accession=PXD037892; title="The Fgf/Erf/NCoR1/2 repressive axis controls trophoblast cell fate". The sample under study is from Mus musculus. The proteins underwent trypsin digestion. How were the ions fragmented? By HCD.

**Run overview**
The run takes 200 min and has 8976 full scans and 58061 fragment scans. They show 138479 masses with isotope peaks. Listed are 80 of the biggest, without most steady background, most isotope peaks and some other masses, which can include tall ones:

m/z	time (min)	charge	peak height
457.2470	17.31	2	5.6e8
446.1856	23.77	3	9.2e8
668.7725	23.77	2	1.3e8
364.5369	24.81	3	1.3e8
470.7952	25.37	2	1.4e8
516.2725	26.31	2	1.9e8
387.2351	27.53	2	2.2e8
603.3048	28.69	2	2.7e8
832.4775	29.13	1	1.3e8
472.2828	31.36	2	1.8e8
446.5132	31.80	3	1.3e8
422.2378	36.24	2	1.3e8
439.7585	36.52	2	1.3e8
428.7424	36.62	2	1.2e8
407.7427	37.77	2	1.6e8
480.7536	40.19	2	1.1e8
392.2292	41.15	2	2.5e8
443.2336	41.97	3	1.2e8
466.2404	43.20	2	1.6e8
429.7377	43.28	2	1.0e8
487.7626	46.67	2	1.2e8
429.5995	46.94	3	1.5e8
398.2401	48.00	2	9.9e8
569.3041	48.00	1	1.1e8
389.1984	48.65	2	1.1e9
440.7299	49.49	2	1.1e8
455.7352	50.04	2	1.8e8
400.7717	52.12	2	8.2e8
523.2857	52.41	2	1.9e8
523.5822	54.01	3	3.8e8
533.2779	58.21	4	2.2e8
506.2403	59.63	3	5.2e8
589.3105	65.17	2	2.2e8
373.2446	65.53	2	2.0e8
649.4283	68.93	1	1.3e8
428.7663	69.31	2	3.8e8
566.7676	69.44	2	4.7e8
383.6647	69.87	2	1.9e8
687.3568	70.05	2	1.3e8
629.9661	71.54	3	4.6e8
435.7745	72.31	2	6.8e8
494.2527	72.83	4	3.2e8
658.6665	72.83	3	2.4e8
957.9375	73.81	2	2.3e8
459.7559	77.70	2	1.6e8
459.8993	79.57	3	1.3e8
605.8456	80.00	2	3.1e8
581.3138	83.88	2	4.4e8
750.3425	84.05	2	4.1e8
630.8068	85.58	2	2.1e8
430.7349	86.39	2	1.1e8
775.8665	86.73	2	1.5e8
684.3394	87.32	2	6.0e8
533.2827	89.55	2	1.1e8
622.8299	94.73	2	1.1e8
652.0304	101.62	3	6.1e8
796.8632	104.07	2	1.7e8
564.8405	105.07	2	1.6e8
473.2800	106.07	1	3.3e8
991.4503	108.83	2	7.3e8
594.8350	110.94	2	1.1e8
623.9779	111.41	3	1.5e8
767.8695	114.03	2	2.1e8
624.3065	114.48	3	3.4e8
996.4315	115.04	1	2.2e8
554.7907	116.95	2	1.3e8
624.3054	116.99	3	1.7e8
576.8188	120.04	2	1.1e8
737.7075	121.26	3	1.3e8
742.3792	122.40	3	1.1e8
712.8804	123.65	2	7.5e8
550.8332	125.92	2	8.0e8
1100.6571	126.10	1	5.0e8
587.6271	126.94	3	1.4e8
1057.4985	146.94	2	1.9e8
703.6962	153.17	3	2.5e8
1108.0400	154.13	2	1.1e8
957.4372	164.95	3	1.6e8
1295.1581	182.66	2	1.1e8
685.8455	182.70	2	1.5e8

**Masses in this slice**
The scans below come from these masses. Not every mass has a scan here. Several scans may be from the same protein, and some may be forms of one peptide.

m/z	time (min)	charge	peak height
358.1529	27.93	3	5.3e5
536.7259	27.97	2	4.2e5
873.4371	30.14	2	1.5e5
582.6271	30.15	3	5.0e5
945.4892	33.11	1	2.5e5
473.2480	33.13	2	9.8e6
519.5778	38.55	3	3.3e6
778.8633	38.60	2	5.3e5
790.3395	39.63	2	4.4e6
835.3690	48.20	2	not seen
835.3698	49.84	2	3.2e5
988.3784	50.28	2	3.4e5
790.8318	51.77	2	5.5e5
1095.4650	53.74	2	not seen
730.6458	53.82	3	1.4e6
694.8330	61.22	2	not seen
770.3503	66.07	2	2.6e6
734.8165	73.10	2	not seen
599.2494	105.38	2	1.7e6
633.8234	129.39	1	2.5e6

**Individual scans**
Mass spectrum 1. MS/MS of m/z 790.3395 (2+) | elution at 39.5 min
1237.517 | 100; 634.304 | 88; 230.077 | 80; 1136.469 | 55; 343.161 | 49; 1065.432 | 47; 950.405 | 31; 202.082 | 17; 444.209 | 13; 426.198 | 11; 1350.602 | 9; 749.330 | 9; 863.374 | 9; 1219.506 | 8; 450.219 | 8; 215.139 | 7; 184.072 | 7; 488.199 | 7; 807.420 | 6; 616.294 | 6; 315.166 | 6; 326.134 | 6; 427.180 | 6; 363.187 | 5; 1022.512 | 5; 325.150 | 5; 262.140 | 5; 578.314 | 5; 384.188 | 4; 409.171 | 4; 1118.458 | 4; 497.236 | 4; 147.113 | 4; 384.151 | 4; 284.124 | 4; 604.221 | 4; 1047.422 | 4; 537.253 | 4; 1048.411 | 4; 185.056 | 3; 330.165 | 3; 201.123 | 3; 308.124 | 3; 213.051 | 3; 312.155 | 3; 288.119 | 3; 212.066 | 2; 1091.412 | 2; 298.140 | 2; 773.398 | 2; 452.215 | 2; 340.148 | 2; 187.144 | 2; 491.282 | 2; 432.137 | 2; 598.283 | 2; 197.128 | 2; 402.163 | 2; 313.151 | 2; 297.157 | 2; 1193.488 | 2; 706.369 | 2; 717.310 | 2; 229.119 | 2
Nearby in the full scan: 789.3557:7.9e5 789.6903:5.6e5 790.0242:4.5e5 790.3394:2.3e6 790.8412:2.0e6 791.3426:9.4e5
Interpretation: NDITADSNDPSSTDK
Match confidence: confident, 99%
Source protein: SR-related CTD-associated factor 11 (Scaf11, E9PZM7)
Assigned peaks:
147.113 y1
187.144 internal IT-CO
197.128 internal IT-H2O
201.123 internal DI-CO
202.082 a2
212.066 b2-H2O
213.051 b2-NH3
215.139 internal IT
229.119 internal DI
230.077 b2
262.140 y2
288.119 internal TAD
312.155 internal DIT-H2O
315.166 a3
325.150 b3-H2O
326.134 b3-NH3
330.165 internal DIT
343.161 b3
363.187 y3
426.198 b4-H2O
427.180 b4-NH3
432.137 internal DSND
444.209 b4
450.219 y4
488.199 internal PSSTD
497.236 b5-H2O
537.253 y5
616.294 y6-H2O
634.304 y6
717.310 b7
749.330 y7
863.374 y8
950.405 y9
1047.422 y10-H2O
1048.411 y10-NH3
1065.432 y10
1118.458 y11-H2O
1136.469 y11
1219.506 y12-H2O
1237.517 y12
1350.602 y13
Looks chimeric with: APNTPASGANGDGSM[Oxidation]SQTQSGSTVK [z=3] - b4 384.188, y5 491.282, y6 578.314, y7 706.369, y8 807.420, y10 1022.512

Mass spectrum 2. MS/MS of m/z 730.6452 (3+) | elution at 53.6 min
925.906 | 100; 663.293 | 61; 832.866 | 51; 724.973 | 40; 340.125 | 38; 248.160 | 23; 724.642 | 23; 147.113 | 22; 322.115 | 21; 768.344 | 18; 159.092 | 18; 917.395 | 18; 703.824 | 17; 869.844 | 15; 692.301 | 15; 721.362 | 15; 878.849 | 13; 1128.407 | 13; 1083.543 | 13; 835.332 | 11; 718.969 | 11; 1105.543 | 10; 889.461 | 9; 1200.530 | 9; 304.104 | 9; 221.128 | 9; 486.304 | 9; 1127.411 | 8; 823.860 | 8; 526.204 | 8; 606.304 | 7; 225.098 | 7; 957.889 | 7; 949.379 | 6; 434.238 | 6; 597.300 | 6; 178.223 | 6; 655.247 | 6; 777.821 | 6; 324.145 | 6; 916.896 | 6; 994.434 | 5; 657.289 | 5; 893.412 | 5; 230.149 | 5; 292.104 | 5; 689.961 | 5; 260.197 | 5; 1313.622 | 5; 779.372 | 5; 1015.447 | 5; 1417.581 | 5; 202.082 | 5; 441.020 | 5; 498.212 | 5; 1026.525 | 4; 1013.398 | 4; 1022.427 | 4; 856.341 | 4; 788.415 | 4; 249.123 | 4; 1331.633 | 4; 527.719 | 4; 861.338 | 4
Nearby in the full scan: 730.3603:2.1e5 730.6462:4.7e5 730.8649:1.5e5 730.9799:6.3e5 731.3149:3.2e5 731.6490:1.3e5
Interpretation: DSHWEENRNENSGNSWTK
Match confidence: confident, 99%
Source protein: SR-related CTD-associated factor 11 (Scaf11, E9PZM7)
Assigned peaks:
147.113 y1
159.092 immonium W
202.082 internal NS
225.098 internal SH
230.149 y2-H2O
248.160 y2
322.115 b3-H2O
324.145 internal HW
340.125 b3
434.238 y3
498.212 a4
526.204 b4
527.719 b8 2+
655.247 b5
663.293 y16 3+
692.301 y17 3+
703.824 y12 2+
724.642 parent-H2O 3+
724.973 parent-NH3 3+
768.344 y13 2+
779.372 y7
823.860 y14-H2O 2+
832.866 y14 2+
835.332 b14 2+
869.844 b15-H2O 2+
878.849 b15 2+
893.412 y8
916.896 y15-H2O 2+
917.395 y15-NH3 2+
925.906 y15 2+
994.434 y16 2+
1013.398 b17-H2O 2+

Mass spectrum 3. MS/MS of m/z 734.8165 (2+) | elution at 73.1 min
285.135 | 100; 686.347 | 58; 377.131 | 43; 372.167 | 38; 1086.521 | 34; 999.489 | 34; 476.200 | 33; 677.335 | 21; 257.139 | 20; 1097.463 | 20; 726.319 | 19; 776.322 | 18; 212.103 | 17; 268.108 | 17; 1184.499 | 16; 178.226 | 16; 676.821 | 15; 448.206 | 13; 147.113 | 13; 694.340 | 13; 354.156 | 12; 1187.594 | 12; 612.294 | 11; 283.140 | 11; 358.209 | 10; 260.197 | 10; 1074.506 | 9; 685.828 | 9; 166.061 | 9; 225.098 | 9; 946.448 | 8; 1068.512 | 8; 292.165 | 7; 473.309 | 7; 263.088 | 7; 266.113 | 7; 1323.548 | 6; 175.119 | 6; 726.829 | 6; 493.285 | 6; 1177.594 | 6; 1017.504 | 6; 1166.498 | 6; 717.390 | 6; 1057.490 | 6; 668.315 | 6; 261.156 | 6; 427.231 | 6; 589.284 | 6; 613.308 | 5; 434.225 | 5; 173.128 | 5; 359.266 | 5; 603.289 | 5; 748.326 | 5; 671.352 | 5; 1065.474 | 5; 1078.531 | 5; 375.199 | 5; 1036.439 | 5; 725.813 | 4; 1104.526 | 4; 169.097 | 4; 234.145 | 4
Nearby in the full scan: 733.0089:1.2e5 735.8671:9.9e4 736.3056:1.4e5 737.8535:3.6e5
Interpretation: FHSPSTTWS[Phospho]PNK
Match confidence: fairly confident, 90%
Source protein: SR-related CTD-associated factor 11 (Scaf11, E9PZM7)
Assigned peaks:
147.113 y1
212.103 internal PN
225.098 internal HS
257.139 a2
261.156 y2
285.135 b2
354.156 b3-H2O
358.209 y3
372.167 b3
427.231 y4-H3PO4
612.294 y11-H3PO4 2+
613.308 y5-H3PO4
685.828 parent-H3PO4 2+
725.813 parent-H2O 2+
999.489 y9-H3PO4
1086.521 y10-H3PO4
1097.463 y9
1166.498 y10-H2O
1184.499 y10

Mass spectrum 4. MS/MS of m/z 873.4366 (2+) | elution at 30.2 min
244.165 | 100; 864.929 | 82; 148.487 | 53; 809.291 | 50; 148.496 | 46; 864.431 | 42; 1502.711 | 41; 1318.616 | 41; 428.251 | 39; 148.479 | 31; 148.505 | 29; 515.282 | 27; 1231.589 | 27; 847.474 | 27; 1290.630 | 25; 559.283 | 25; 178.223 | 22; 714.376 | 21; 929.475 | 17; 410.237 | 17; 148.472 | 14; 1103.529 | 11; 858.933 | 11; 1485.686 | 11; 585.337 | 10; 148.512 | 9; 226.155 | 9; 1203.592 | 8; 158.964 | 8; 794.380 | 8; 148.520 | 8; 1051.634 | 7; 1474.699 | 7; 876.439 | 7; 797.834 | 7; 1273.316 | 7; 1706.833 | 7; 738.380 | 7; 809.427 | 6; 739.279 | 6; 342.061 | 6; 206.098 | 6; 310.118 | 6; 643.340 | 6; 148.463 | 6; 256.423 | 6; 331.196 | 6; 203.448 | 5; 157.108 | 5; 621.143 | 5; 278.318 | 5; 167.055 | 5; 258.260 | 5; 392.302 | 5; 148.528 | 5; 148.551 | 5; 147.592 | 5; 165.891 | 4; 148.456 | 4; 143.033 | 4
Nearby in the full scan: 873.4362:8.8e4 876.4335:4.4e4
Interpretation: RETVVESQSSQSPSPK
Match confidence: confident, 99%
Source protein: SR-related CTD-associated factor 11 (Scaf11, E9PZM7)
Assigned peaks:
226.155 y2-H2O
244.165 y2
331.196 y3
410.237 y4-H2O
428.251 y4
515.282 y5
585.337 b5
643.340 y6
714.376 b6
864.431 parent-H2O 2+
864.929 parent-NH3 2+
929.475 b8
1103.529 b10
1203.592 a11
1231.589 b11
1290.630 a12
1318.616 b12
1485.686 b14-NH3
1502.711 b14

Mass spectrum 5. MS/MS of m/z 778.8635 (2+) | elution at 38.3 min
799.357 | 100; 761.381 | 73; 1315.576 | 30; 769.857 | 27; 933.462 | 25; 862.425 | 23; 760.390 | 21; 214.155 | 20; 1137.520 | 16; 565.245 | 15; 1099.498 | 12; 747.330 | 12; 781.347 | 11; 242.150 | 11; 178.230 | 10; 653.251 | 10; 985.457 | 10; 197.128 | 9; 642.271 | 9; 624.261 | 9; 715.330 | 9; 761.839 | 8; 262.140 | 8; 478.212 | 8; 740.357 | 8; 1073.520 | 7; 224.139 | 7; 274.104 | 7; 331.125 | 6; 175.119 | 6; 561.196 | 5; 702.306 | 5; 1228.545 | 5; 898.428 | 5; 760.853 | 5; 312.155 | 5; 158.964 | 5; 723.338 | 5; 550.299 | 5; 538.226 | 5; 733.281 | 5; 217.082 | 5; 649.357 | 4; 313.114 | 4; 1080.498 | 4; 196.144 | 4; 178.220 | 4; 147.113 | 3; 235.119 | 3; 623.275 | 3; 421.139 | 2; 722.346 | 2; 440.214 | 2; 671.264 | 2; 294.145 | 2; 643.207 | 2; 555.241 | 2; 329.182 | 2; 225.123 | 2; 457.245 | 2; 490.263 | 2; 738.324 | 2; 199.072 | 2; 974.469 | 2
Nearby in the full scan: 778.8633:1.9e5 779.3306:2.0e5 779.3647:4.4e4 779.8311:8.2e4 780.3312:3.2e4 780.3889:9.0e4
Interpretation: QLSENSVPHSSEDK
Match confidence: confident, 99%
Source protein: SR-related CTD-associated factor 11 (Scaf11, E9PZM7)
Assigned peaks:
147.113 y1
197.128 internal VP
199.072 internal SE-H2O
214.155 a2
217.082 internal SE
224.139 b2-H2O
225.123 b2-NH3
235.119 internal PH
242.150 b2
262.140 y2
312.155 b3-NH3
313.114 internal SEN-H2O
329.182 b3
331.125 internal SEN
440.214 b4-H2O
478.212 y4
538.226 internal PHSSE
555.241 b5-NH3
565.245 y5
642.271 b6-NH3
653.251 internal PHSSED
702.306 y6
740.357 b7-H2O
769.857 parent-H2O 2+
781.347 y7-H2O
799.357 y7
898.428 y8
974.469 b9-H2O
985.457 y9
1099.498 y10
1228.545 y11
1315.576 y12

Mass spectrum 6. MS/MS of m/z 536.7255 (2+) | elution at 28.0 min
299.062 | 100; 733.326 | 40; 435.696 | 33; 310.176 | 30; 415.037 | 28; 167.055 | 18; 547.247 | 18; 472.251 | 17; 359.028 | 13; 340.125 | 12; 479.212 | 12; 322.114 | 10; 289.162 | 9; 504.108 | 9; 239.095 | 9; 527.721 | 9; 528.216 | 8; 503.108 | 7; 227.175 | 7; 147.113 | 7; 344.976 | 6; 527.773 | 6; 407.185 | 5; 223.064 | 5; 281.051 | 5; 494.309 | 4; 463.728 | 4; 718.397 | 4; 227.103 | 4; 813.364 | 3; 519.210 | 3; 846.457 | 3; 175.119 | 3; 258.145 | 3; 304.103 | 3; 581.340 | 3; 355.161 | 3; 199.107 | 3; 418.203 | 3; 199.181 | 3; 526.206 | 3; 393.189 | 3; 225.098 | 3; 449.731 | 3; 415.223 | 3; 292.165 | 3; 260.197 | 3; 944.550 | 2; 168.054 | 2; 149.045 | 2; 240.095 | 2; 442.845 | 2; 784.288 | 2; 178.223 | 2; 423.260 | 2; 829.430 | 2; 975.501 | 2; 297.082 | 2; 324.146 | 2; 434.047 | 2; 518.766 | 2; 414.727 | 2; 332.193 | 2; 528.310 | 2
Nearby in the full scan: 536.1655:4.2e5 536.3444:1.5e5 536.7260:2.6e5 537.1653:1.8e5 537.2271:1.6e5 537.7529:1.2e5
Compared with scan 2, the neutral mass is about 1117.48 Da lighter. Shared peaks include that scan's b3 and b4. Shifted by that mass, divided by the ion's charge: scan 2's y16 2+ to 435.696 (y6 2+ here).
Interpretation: DSHWEENR
Match confidence: confident, 99%
Source protein: SR-related CTD-associated factor 11 (Scaf11, E9PZM7)
Assigned peaks:
175.119 y1
289.162 y2
322.114 b3-H2O
340.125 b3
418.203 y3
435.696 y6 2+
479.212 y7 2+
526.206 b4
527.721 parent-H2O 2+
528.216 parent-NH3 2+
547.247 y4
733.326 y5
784.288 b6

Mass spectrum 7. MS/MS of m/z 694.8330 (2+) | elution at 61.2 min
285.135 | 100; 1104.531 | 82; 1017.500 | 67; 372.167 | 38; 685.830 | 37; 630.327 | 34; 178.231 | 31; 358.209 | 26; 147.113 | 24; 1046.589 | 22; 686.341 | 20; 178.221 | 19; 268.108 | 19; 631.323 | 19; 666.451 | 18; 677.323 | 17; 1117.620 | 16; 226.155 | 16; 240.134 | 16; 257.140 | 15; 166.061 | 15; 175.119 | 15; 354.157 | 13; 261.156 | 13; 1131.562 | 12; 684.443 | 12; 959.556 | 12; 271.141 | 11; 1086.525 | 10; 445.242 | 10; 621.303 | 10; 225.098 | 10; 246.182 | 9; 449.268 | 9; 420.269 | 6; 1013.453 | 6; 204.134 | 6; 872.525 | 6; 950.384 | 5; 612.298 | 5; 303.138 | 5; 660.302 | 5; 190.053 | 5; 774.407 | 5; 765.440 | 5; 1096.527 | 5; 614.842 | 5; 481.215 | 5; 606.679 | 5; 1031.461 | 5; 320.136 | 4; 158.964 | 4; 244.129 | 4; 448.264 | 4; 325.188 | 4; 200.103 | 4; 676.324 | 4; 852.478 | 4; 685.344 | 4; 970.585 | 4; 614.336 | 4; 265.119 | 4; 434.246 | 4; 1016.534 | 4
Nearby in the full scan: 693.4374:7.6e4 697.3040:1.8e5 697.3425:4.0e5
Relative to scan 3, the neutral mass is about 79.97 Da lighter. The peaks in common include scan 3's b2, b3, y1, y2 and y3. Moved by the same mass: scan 3's y9 to 1017.500, y10 to 1104.531.
Interpretation: FHSPSTTWSPNK
Match confidence: confident, 99%
Source protein: SR-related CTD-associated factor 11 (Scaf11, E9PZM7)
Assigned peaks:
147.113 y1
225.098 internal HS
244.129 y2-NH3
257.140 a2
261.156 y2
285.135 b2
354.157 b3-H2O
358.209 y3
372.167 b3
445.242 y4
612.298 y11-H2O 2+
621.303 y11 2+
631.323 y5
660.302 internal PSTTWS
685.830 parent-H2O 2+
1013.453 b9-H2O
1017.500 y9
1031.461 b9
1086.525 y10-H2O
1104.531 y10

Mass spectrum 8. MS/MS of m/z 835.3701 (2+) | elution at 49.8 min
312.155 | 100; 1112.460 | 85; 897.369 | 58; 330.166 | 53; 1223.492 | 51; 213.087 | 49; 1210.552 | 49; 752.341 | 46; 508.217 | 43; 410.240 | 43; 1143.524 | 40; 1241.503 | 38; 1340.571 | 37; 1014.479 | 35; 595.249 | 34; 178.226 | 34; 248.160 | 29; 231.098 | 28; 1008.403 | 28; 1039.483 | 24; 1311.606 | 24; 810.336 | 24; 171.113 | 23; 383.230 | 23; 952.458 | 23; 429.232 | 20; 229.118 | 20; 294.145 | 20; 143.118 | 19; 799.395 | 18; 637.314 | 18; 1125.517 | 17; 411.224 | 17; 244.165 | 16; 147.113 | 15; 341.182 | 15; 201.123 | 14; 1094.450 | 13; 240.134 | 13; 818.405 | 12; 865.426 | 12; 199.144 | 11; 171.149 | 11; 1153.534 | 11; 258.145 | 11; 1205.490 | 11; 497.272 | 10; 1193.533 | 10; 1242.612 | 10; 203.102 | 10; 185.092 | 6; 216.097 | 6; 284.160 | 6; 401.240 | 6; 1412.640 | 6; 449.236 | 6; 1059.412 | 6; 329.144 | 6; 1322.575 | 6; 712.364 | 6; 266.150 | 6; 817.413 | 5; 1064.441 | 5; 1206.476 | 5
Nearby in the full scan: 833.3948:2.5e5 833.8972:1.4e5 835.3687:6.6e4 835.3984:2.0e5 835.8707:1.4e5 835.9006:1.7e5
Interpretation: ETVVESQSSQSPS[Phospho]PK
Match confidence: confident, 98%
Source protein: SR-related CTD-associated factor 11 (Scaf11, E9PZM7)
Assigned peaks:
147.113 y1
171.149 internal VV-CO
185.092 internal SP
199.144 internal VV
201.123 internal TV
203.102 a2
213.087 b2-H2O
216.097 internal SQ
229.118 internal VE
231.098 b2
244.165 y2
312.155 b3-H2O
330.166 b3
401.240 a4
410.240 y4-H3PO4
411.224 b4-H2O
429.232 b4
497.272 y5-H3PO4
508.217 y4
595.249 y5
712.364 y7-H3PO4
799.395 y8-H3PO4
810.336 y7
897.369 y8
1008.403 y9-NH3
1014.479 y10-H3PO4
1094.450 y10-H2O
1112.460 y10
1143.524 y11-H3PO4
1223.492 y11-H2O
1241.503 y11
1340.571 y12

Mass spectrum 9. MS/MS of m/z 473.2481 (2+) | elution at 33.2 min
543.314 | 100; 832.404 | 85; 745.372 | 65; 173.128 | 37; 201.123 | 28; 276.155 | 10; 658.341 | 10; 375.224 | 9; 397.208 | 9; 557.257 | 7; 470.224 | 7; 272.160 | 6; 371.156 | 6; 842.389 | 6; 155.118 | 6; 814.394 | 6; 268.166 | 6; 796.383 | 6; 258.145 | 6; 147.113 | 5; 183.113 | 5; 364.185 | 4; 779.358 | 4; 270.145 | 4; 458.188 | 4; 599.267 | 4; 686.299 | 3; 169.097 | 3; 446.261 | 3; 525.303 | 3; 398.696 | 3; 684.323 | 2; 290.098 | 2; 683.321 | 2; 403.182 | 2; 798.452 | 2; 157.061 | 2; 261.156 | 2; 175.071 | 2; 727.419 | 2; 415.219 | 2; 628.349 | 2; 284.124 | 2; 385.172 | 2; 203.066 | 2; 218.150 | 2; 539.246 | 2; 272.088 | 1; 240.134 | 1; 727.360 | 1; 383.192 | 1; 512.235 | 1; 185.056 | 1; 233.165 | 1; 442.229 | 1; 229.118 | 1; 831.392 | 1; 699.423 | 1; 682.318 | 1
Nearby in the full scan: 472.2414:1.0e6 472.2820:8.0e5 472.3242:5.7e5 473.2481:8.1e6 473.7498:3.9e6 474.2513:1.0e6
Interpretation: LSSDPAVEK
Match confidence: confident, 99%
Source protein: SR-related CTD-associated factor 11 (Scaf11, E9PZM7)
Assigned peaks:
147.113 y1
157.061 internal SS-H2O
169.097 internal PA
173.128 a2
175.071 internal SS
183.113 b2-H2O
185.056 internal SD-H2O
201.123 b2
203.066 internal SD
229.118 internal VE
258.145 y2-H2O
268.166 internal PAV
270.145 b3-H2O
272.088 internal SSD-H2O
272.160 y5 2+
276.155 y2
284.124 internal DPA
290.098 internal SSD
364.185 y7-H2O 2+
371.156 internal SDPA
375.224 y3
383.192 internal DPAV
385.172 b4-H2O
397.208 internal PAVE
403.182 b4
446.261 y4
525.303 y5-H2O
543.314 y5
658.341 y6
727.360 y7-H2O
745.372 y7
814.394 y8-H2O
832.404 y8

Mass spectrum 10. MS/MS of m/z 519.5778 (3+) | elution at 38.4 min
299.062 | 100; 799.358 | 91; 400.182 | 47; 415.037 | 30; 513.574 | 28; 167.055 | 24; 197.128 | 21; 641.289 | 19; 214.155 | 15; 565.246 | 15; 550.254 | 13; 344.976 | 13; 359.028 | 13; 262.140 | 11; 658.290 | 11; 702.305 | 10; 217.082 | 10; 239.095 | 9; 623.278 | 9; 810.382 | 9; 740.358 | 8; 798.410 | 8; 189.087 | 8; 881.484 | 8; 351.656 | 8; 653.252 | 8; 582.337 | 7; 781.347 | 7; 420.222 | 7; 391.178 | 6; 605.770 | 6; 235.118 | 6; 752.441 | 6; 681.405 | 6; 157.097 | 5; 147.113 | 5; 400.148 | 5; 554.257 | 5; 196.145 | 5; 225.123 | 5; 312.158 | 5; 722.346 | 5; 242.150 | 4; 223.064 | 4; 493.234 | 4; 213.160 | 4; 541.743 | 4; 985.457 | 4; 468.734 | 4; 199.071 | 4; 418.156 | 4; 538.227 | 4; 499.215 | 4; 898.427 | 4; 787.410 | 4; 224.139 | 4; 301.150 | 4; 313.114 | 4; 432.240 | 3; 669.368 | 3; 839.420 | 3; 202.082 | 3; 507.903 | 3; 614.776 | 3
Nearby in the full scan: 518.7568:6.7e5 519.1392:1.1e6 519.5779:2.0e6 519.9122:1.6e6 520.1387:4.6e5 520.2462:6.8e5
Same neutral mass as scan 5, at another charge and at about the same time. Shared peaks include scan 5's b2, y1, y2, y5, y6, y7, y8 and y9.
Interpretation: QLSENSVPHSSEDK
Match confidence: confident, 99%
Source protein: SR-related CTD-associated factor 11 (Scaf11, E9PZM7)
Assigned peaks:
147.113 y1
189.087 internal SE-CO
197.128 internal VP
199.071 internal SE-H2O
202.082 internal NS
214.155 a2
217.082 internal SE
224.139 b2-H2O
225.123 b2-NH3
235.118 internal PH
242.150 b2
262.140 y2
301.150 internal NSV
312.158 b3-NH3
351.656 y6 2+
391.178 y3
400.182 y7 2+
418.156 internal SENS
493.234 y9 2+
513.574 parent-H2O 3+
538.227 internal PHSSE
541.743 y10-NH3 2+
550.254 y10 2+
554.257 b5-H2O
565.246 y5
605.770 y11-H2O 2+
614.776 y11 2+
641.289 b6-H2O
653.252 internal PHSSED
658.290 y12 2+
702.305 y6
740.358 b7-H2O
781.347 y7-H2O
799.358 y7
898.427 y8
985.457 y9

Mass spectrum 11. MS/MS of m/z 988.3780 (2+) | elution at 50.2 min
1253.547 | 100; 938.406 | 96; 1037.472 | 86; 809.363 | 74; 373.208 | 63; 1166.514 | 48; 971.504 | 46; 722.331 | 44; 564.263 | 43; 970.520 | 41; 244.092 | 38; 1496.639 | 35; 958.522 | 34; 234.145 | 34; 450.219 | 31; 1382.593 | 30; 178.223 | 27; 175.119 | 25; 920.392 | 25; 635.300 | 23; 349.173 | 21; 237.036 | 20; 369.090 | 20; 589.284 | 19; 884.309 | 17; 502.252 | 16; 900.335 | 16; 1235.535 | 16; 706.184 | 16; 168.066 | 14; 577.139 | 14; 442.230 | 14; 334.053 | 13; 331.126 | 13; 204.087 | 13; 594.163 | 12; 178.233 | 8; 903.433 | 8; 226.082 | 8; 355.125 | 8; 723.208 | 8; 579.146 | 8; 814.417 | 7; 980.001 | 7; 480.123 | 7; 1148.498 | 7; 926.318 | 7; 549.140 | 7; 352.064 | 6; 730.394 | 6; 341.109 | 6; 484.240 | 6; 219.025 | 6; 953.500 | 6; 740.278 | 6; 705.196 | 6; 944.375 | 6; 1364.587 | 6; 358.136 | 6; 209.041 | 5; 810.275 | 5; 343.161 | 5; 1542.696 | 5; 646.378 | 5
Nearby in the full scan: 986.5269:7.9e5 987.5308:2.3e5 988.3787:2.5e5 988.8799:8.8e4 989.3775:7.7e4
Interpretation: C[Methylthio]SDQNESEVESSANTDSK
Match confidence: confident, 99%
Source protein: SR-related CTD-associated factor 11 (Scaf11, E9PZM7)
Assigned peaks:
209.041 a2
219.025 b2-H2O
234.145 y2
237.036 b2
244.092 internal DQ
331.126 internal SDQ
334.053 b3-H2O
349.173 y3
352.064 b3
358.136 internal DQN
450.219 y4
480.123 b4
564.263 y5
577.139 b5-NH3
594.163 b5
635.300 y6
705.196 b6-H2O
706.184 b6-NH3
722.331 y7
723.208 b6
809.363 y8
920.392 y9-H2O
938.406 y9
1037.472 y10
1148.498 y11-H2O
1166.514 y11
1235.535 y12-H2O
1253.547 y12
1364.587 y13-H2O
1382.593 y13
1496.639 y14

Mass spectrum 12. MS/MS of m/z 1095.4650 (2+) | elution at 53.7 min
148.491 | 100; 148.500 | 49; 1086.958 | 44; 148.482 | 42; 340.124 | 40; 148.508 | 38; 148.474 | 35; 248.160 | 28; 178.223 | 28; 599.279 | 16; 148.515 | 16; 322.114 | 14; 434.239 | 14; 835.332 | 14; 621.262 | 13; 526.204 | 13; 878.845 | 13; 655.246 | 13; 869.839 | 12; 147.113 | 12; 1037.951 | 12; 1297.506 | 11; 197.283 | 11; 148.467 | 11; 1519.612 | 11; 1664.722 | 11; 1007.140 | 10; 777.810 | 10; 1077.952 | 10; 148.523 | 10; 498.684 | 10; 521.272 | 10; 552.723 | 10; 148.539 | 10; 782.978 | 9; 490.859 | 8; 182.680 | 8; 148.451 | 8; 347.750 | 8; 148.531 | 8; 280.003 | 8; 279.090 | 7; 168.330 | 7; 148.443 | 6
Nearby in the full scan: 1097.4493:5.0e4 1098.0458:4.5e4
The same neutral mass as scan 2, at another charge and at about the same time. The peaks in common include that scan's b3, b4, b5, b14 2+, b15 2+, y1, y2 and y3.
Interpretation: DSHWEENRNENSGNSWTK
Match confidence: confident, 99%
Source protein: SR-related CTD-associated factor 11 (Scaf11, E9PZM7)
Assigned peaks:
147.113 y1
248.160 y2
322.114 b3-H2O
340.124 b3
434.239 y3
521.272 y4
526.204 b4
655.246 b5
835.332 b14 2+
869.839 b15-H2O 2+
878.845 b15 2+
1037.951 y17 2+
1086.958 parent-NH3 2+
1664.722 y14

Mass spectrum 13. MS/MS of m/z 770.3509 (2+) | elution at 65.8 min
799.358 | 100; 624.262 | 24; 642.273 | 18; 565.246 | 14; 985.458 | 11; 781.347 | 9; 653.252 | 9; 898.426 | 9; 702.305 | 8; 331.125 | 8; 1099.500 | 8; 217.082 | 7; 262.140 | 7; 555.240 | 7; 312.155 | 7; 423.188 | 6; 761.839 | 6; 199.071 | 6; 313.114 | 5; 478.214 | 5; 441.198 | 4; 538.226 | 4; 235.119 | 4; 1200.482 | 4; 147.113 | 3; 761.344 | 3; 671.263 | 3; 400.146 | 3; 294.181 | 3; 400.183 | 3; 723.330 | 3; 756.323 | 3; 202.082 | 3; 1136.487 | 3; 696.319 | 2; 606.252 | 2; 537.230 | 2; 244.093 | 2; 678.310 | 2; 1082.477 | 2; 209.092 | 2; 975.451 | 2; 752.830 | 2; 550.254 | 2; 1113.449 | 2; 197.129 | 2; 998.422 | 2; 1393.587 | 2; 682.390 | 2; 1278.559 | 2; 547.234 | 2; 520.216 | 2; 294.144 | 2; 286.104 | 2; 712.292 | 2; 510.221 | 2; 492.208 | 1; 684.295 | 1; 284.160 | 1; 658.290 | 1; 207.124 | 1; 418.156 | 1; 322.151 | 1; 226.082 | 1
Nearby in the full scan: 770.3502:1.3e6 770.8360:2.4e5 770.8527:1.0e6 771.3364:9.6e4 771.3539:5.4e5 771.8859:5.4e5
Relative to scan 10, the neutral mass is about 17.02 Da lighter. Shared peaks include that scan's y5, y6, y7, y7 2+, y8, y9, y10 2+ and y12 2+.
Interpretation: [Gln->pyro-Glu]-QLSENSVPHSSEDK
Match confidence: confident, 99%
Source protein: SR-related CTD-associated factor 11 (Scaf11, E9PZM7)
Assigned peaks:
147.113 y1
197.129 a2
199.071 internal SE-H2O
202.082 internal NS
207.124 internal PH-CO
217.082 internal SE
226.082 internal EN-H2O
235.119 internal PH
244.093 internal EN
262.140 y2
284.160 a3
294.144 b3-H2O
312.155 b3
313.114 internal SEN-H2O
322.151 internal PHS
331.125 internal SEN
400.183 y7 2+
418.156 internal SENS
423.188 b4-H2O
441.198 b4
478.214 y4
537.230 b5-H2O
538.226 internal PHSSE
547.234 y5-H2O
550.254 y10 2+
555.240 b5
565.246 y5
624.262 b6-H2O
642.273 b6
653.252 internal PHSSED
658.290 y12 2+
684.295 y6-H2O
702.305 y6
723.330 b7-H2O
761.344 parent-H2O 2+
761.839 parent-NH3 2+
781.347 y7-H2O
799.358 y7
898.426 y8
975.451 b9
985.458 y9
1082.477 y10-NH3
1099.500 y10
1278.559 b12
1393.587 b13

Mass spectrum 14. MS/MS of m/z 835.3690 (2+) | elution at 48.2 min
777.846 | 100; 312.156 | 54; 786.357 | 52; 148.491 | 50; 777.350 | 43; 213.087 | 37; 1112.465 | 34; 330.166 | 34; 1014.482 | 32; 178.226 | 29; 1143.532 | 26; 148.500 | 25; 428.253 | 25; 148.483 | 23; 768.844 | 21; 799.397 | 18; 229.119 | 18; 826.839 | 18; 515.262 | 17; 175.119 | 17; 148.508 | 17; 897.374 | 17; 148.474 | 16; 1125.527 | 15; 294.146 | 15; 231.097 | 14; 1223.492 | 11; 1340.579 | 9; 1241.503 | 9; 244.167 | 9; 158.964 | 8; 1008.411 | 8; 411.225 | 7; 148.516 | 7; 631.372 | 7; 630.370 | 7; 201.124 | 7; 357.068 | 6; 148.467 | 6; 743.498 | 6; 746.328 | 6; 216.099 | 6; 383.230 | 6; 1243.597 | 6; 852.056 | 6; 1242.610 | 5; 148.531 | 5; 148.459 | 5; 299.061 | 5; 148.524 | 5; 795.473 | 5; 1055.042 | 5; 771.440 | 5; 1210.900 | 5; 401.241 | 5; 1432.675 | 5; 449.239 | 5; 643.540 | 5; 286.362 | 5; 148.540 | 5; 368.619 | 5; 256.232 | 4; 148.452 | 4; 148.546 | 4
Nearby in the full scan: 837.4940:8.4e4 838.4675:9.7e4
Same precursor as scan 8, but 2 min earlier. A modification may sit on another residue here, which would move the fragments between the two sites. Shared peaks include scan 8's b2, b3, y2, y8, y10, y11 and y12.
Interpretation: ETVVESQSSQS[Phospho]PSPK
Match confidence: leaning, 75%
Not ruled out: ETVVESQSS[Phospho]QSPSPK [doubtful, 10%]; ETVVESQS[Phospho]SQSPSPK [doubtful, 10%]
Same sequence; the site is what is uncertain.
Source protein: SR-related CTD-associated factor 11 (Scaf11, E9PZM7)
Assigned peaks under the best match:
213.087 b2-H2O
231.097 b2
244.167 y2
312.156 b3-H2O
330.166 b3
411.225 b4-H2O
428.253 y4
799.397 y8-H3PO4
897.374 y8
1008.411 y9-NH3
1014.482 y10-H3PO4
1112.465 y10
1143.532 y11-H3PO4
1223.492 y11-H2O
1241.503 y11
1242.610 y12-H3PO4
1340.579 y12

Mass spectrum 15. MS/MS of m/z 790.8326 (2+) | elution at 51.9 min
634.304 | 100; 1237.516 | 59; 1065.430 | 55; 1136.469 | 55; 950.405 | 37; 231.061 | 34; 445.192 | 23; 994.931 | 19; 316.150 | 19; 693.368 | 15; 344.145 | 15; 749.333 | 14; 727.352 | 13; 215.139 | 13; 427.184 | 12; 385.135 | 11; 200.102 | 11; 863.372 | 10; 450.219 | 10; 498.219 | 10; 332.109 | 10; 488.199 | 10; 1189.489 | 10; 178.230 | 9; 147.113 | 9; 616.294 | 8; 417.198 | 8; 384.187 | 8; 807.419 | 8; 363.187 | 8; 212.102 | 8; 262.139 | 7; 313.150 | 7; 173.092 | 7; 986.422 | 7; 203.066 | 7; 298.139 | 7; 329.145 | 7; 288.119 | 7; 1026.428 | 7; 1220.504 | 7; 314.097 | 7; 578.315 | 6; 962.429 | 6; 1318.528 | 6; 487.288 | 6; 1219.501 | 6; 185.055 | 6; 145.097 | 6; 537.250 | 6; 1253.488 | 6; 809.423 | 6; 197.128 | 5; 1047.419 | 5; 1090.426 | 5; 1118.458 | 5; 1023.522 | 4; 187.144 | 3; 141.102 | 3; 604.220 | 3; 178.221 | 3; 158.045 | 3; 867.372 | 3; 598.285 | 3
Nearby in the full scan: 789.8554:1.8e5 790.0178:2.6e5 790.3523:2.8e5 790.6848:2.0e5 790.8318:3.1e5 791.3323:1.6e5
Against scan 1, the neutral mass is about 0.99 Da heavier. The peaks in common include that scan's y5, y6, y7, y8, y9, y10, y11 and y12. Moved by the same mass: scan 1's b2 to 231.061, b3 to 344.145, b4 to 445.192.
Interpretation: N[Deamidated]DITADSNDPSSTDK
Match confidence: confident, 98%
Source protein: SR-related CTD-associated factor 11 (Scaf11, E9PZM7)
Assigned peaks:
145.097 internal TA-CO
147.113 y1
173.092 internal TA
187.144 internal IT-CO
197.128 internal IT-H2O
203.066 a2
215.139 internal IT
231.061 b2
262.139 y2
288.119 internal TAD
316.150 a3
344.145 b3
363.187 y3
417.198 a4
427.184 b4-H2O
445.192 b4
450.219 y4
488.199 internal PSSTD
498.219 b5-H2O
537.250 y5
616.294 y6-H2O
634.304 y6
749.333 y7
863.372 y8
950.405 y9
1047.419 y10-H2O
1065.430 y10
1118.458 y11-H2O
1136.469 y11
1219.501 y12-H2O
1220.504 y12-H2O isotope
1237.516 y12

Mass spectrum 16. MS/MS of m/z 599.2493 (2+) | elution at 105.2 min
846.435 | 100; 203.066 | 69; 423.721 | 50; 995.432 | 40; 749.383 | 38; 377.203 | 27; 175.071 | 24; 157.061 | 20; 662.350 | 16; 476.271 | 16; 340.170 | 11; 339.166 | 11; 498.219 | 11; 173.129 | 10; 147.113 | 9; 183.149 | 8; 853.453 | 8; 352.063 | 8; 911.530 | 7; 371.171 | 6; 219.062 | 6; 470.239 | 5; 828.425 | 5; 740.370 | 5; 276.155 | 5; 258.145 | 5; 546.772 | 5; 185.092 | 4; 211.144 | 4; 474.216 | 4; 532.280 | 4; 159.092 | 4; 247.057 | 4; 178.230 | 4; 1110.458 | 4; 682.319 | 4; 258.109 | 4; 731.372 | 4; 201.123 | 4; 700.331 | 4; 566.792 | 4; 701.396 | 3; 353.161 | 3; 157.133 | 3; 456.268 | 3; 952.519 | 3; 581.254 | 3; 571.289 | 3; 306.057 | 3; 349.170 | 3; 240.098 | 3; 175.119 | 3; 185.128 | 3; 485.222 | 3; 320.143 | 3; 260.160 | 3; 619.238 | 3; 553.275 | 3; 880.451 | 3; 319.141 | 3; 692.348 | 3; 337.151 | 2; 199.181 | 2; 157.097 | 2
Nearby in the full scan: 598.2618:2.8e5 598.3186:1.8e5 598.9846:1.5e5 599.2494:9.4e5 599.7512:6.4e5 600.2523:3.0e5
Interpretation: SDC[Methylthio]PSWVTEK
Match confidence: confident, 99%
Source protein: SR-related CTD-associated factor 11 (Scaf11, E9PZM7)
Assigned peaks:
147.113 y1
157.097 internal PS-CO
159.092 immonium W
173.129 internal VT-CO
175.071 a2
185.092 internal PS
201.123 internal VT
203.066 b2
219.062 internal C[Methylthio]P-CO
247.057 internal C[Methylthio]P
258.145 y2-H2O
276.155 y2
352.063 b3
353.161 internal PSW-H2O
371.171 internal PSW
377.203 y3
423.721 y7 2+
470.239 internal PSWV
476.271 y4
498.219 y8 2+
571.289 internal PSWVT
662.350 y5
700.331 internal PSWVTE
731.372 y6-H2O
749.383 y6
828.425 y7-H2O
846.435 y7
995.432 y8
1110.458 y9

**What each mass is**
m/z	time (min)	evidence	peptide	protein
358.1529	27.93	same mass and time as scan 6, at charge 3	DSHWEENR	Scaf11
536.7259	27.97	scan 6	DSHWEENR	Scaf11
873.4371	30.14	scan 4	RETVVESQSSQSPSPK	Scaf11
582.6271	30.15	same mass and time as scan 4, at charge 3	RETVVESQSSQSPSPK	Scaf11
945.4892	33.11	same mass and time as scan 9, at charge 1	LSSDPAVEK	Scaf11
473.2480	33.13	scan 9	LSSDPAVEK	Scaf11
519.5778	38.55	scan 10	QLSENSVPHSSEDK	Scaf11
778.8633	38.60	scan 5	QLSENSVPHSSEDK	Scaf11
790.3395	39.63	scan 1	NDITADSNDPSSTDK	Scaf11
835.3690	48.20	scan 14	ETVVESQSSQS[Phospho]PSPK (site uncertain)	Scaf11
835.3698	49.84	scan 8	ETVVESQSSQSPS[Phospho]PK	Scaf11
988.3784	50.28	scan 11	C[Methylthio]SDQNESEVESSANTDSK	Scaf11
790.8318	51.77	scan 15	N[Deamidated]DITADSNDPSSTDK	Scaf11
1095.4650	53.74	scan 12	DSHWEENRNENSGNSWTK	Scaf11
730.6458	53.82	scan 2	DSHWEENRNENSGNSWTK	Scaf11
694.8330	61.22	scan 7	FHSPSTTWSPNK	Scaf11
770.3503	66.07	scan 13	[Gln->pyro-Glu]-QLSENSVPHSSEDK	Scaf11
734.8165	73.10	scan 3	FHSPSTTWS[Phospho]PNK	Scaf11
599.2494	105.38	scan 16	SDC[Methylthio]PSWVTEK	Scaf11
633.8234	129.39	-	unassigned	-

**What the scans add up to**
- Scans 1, 2, 3, 4, 5, 6, 7, 8, 9, 10, 11, 12, 13, 14, 15 and 16: 10 peptides of SR-related CTD-associated factor 11 (Scaf11, E9PZM7). These scans cover residues 754-794, 819-830, 846-861, 1026-1040, 1043-1052 and 1069-1086 of its 1456 residues.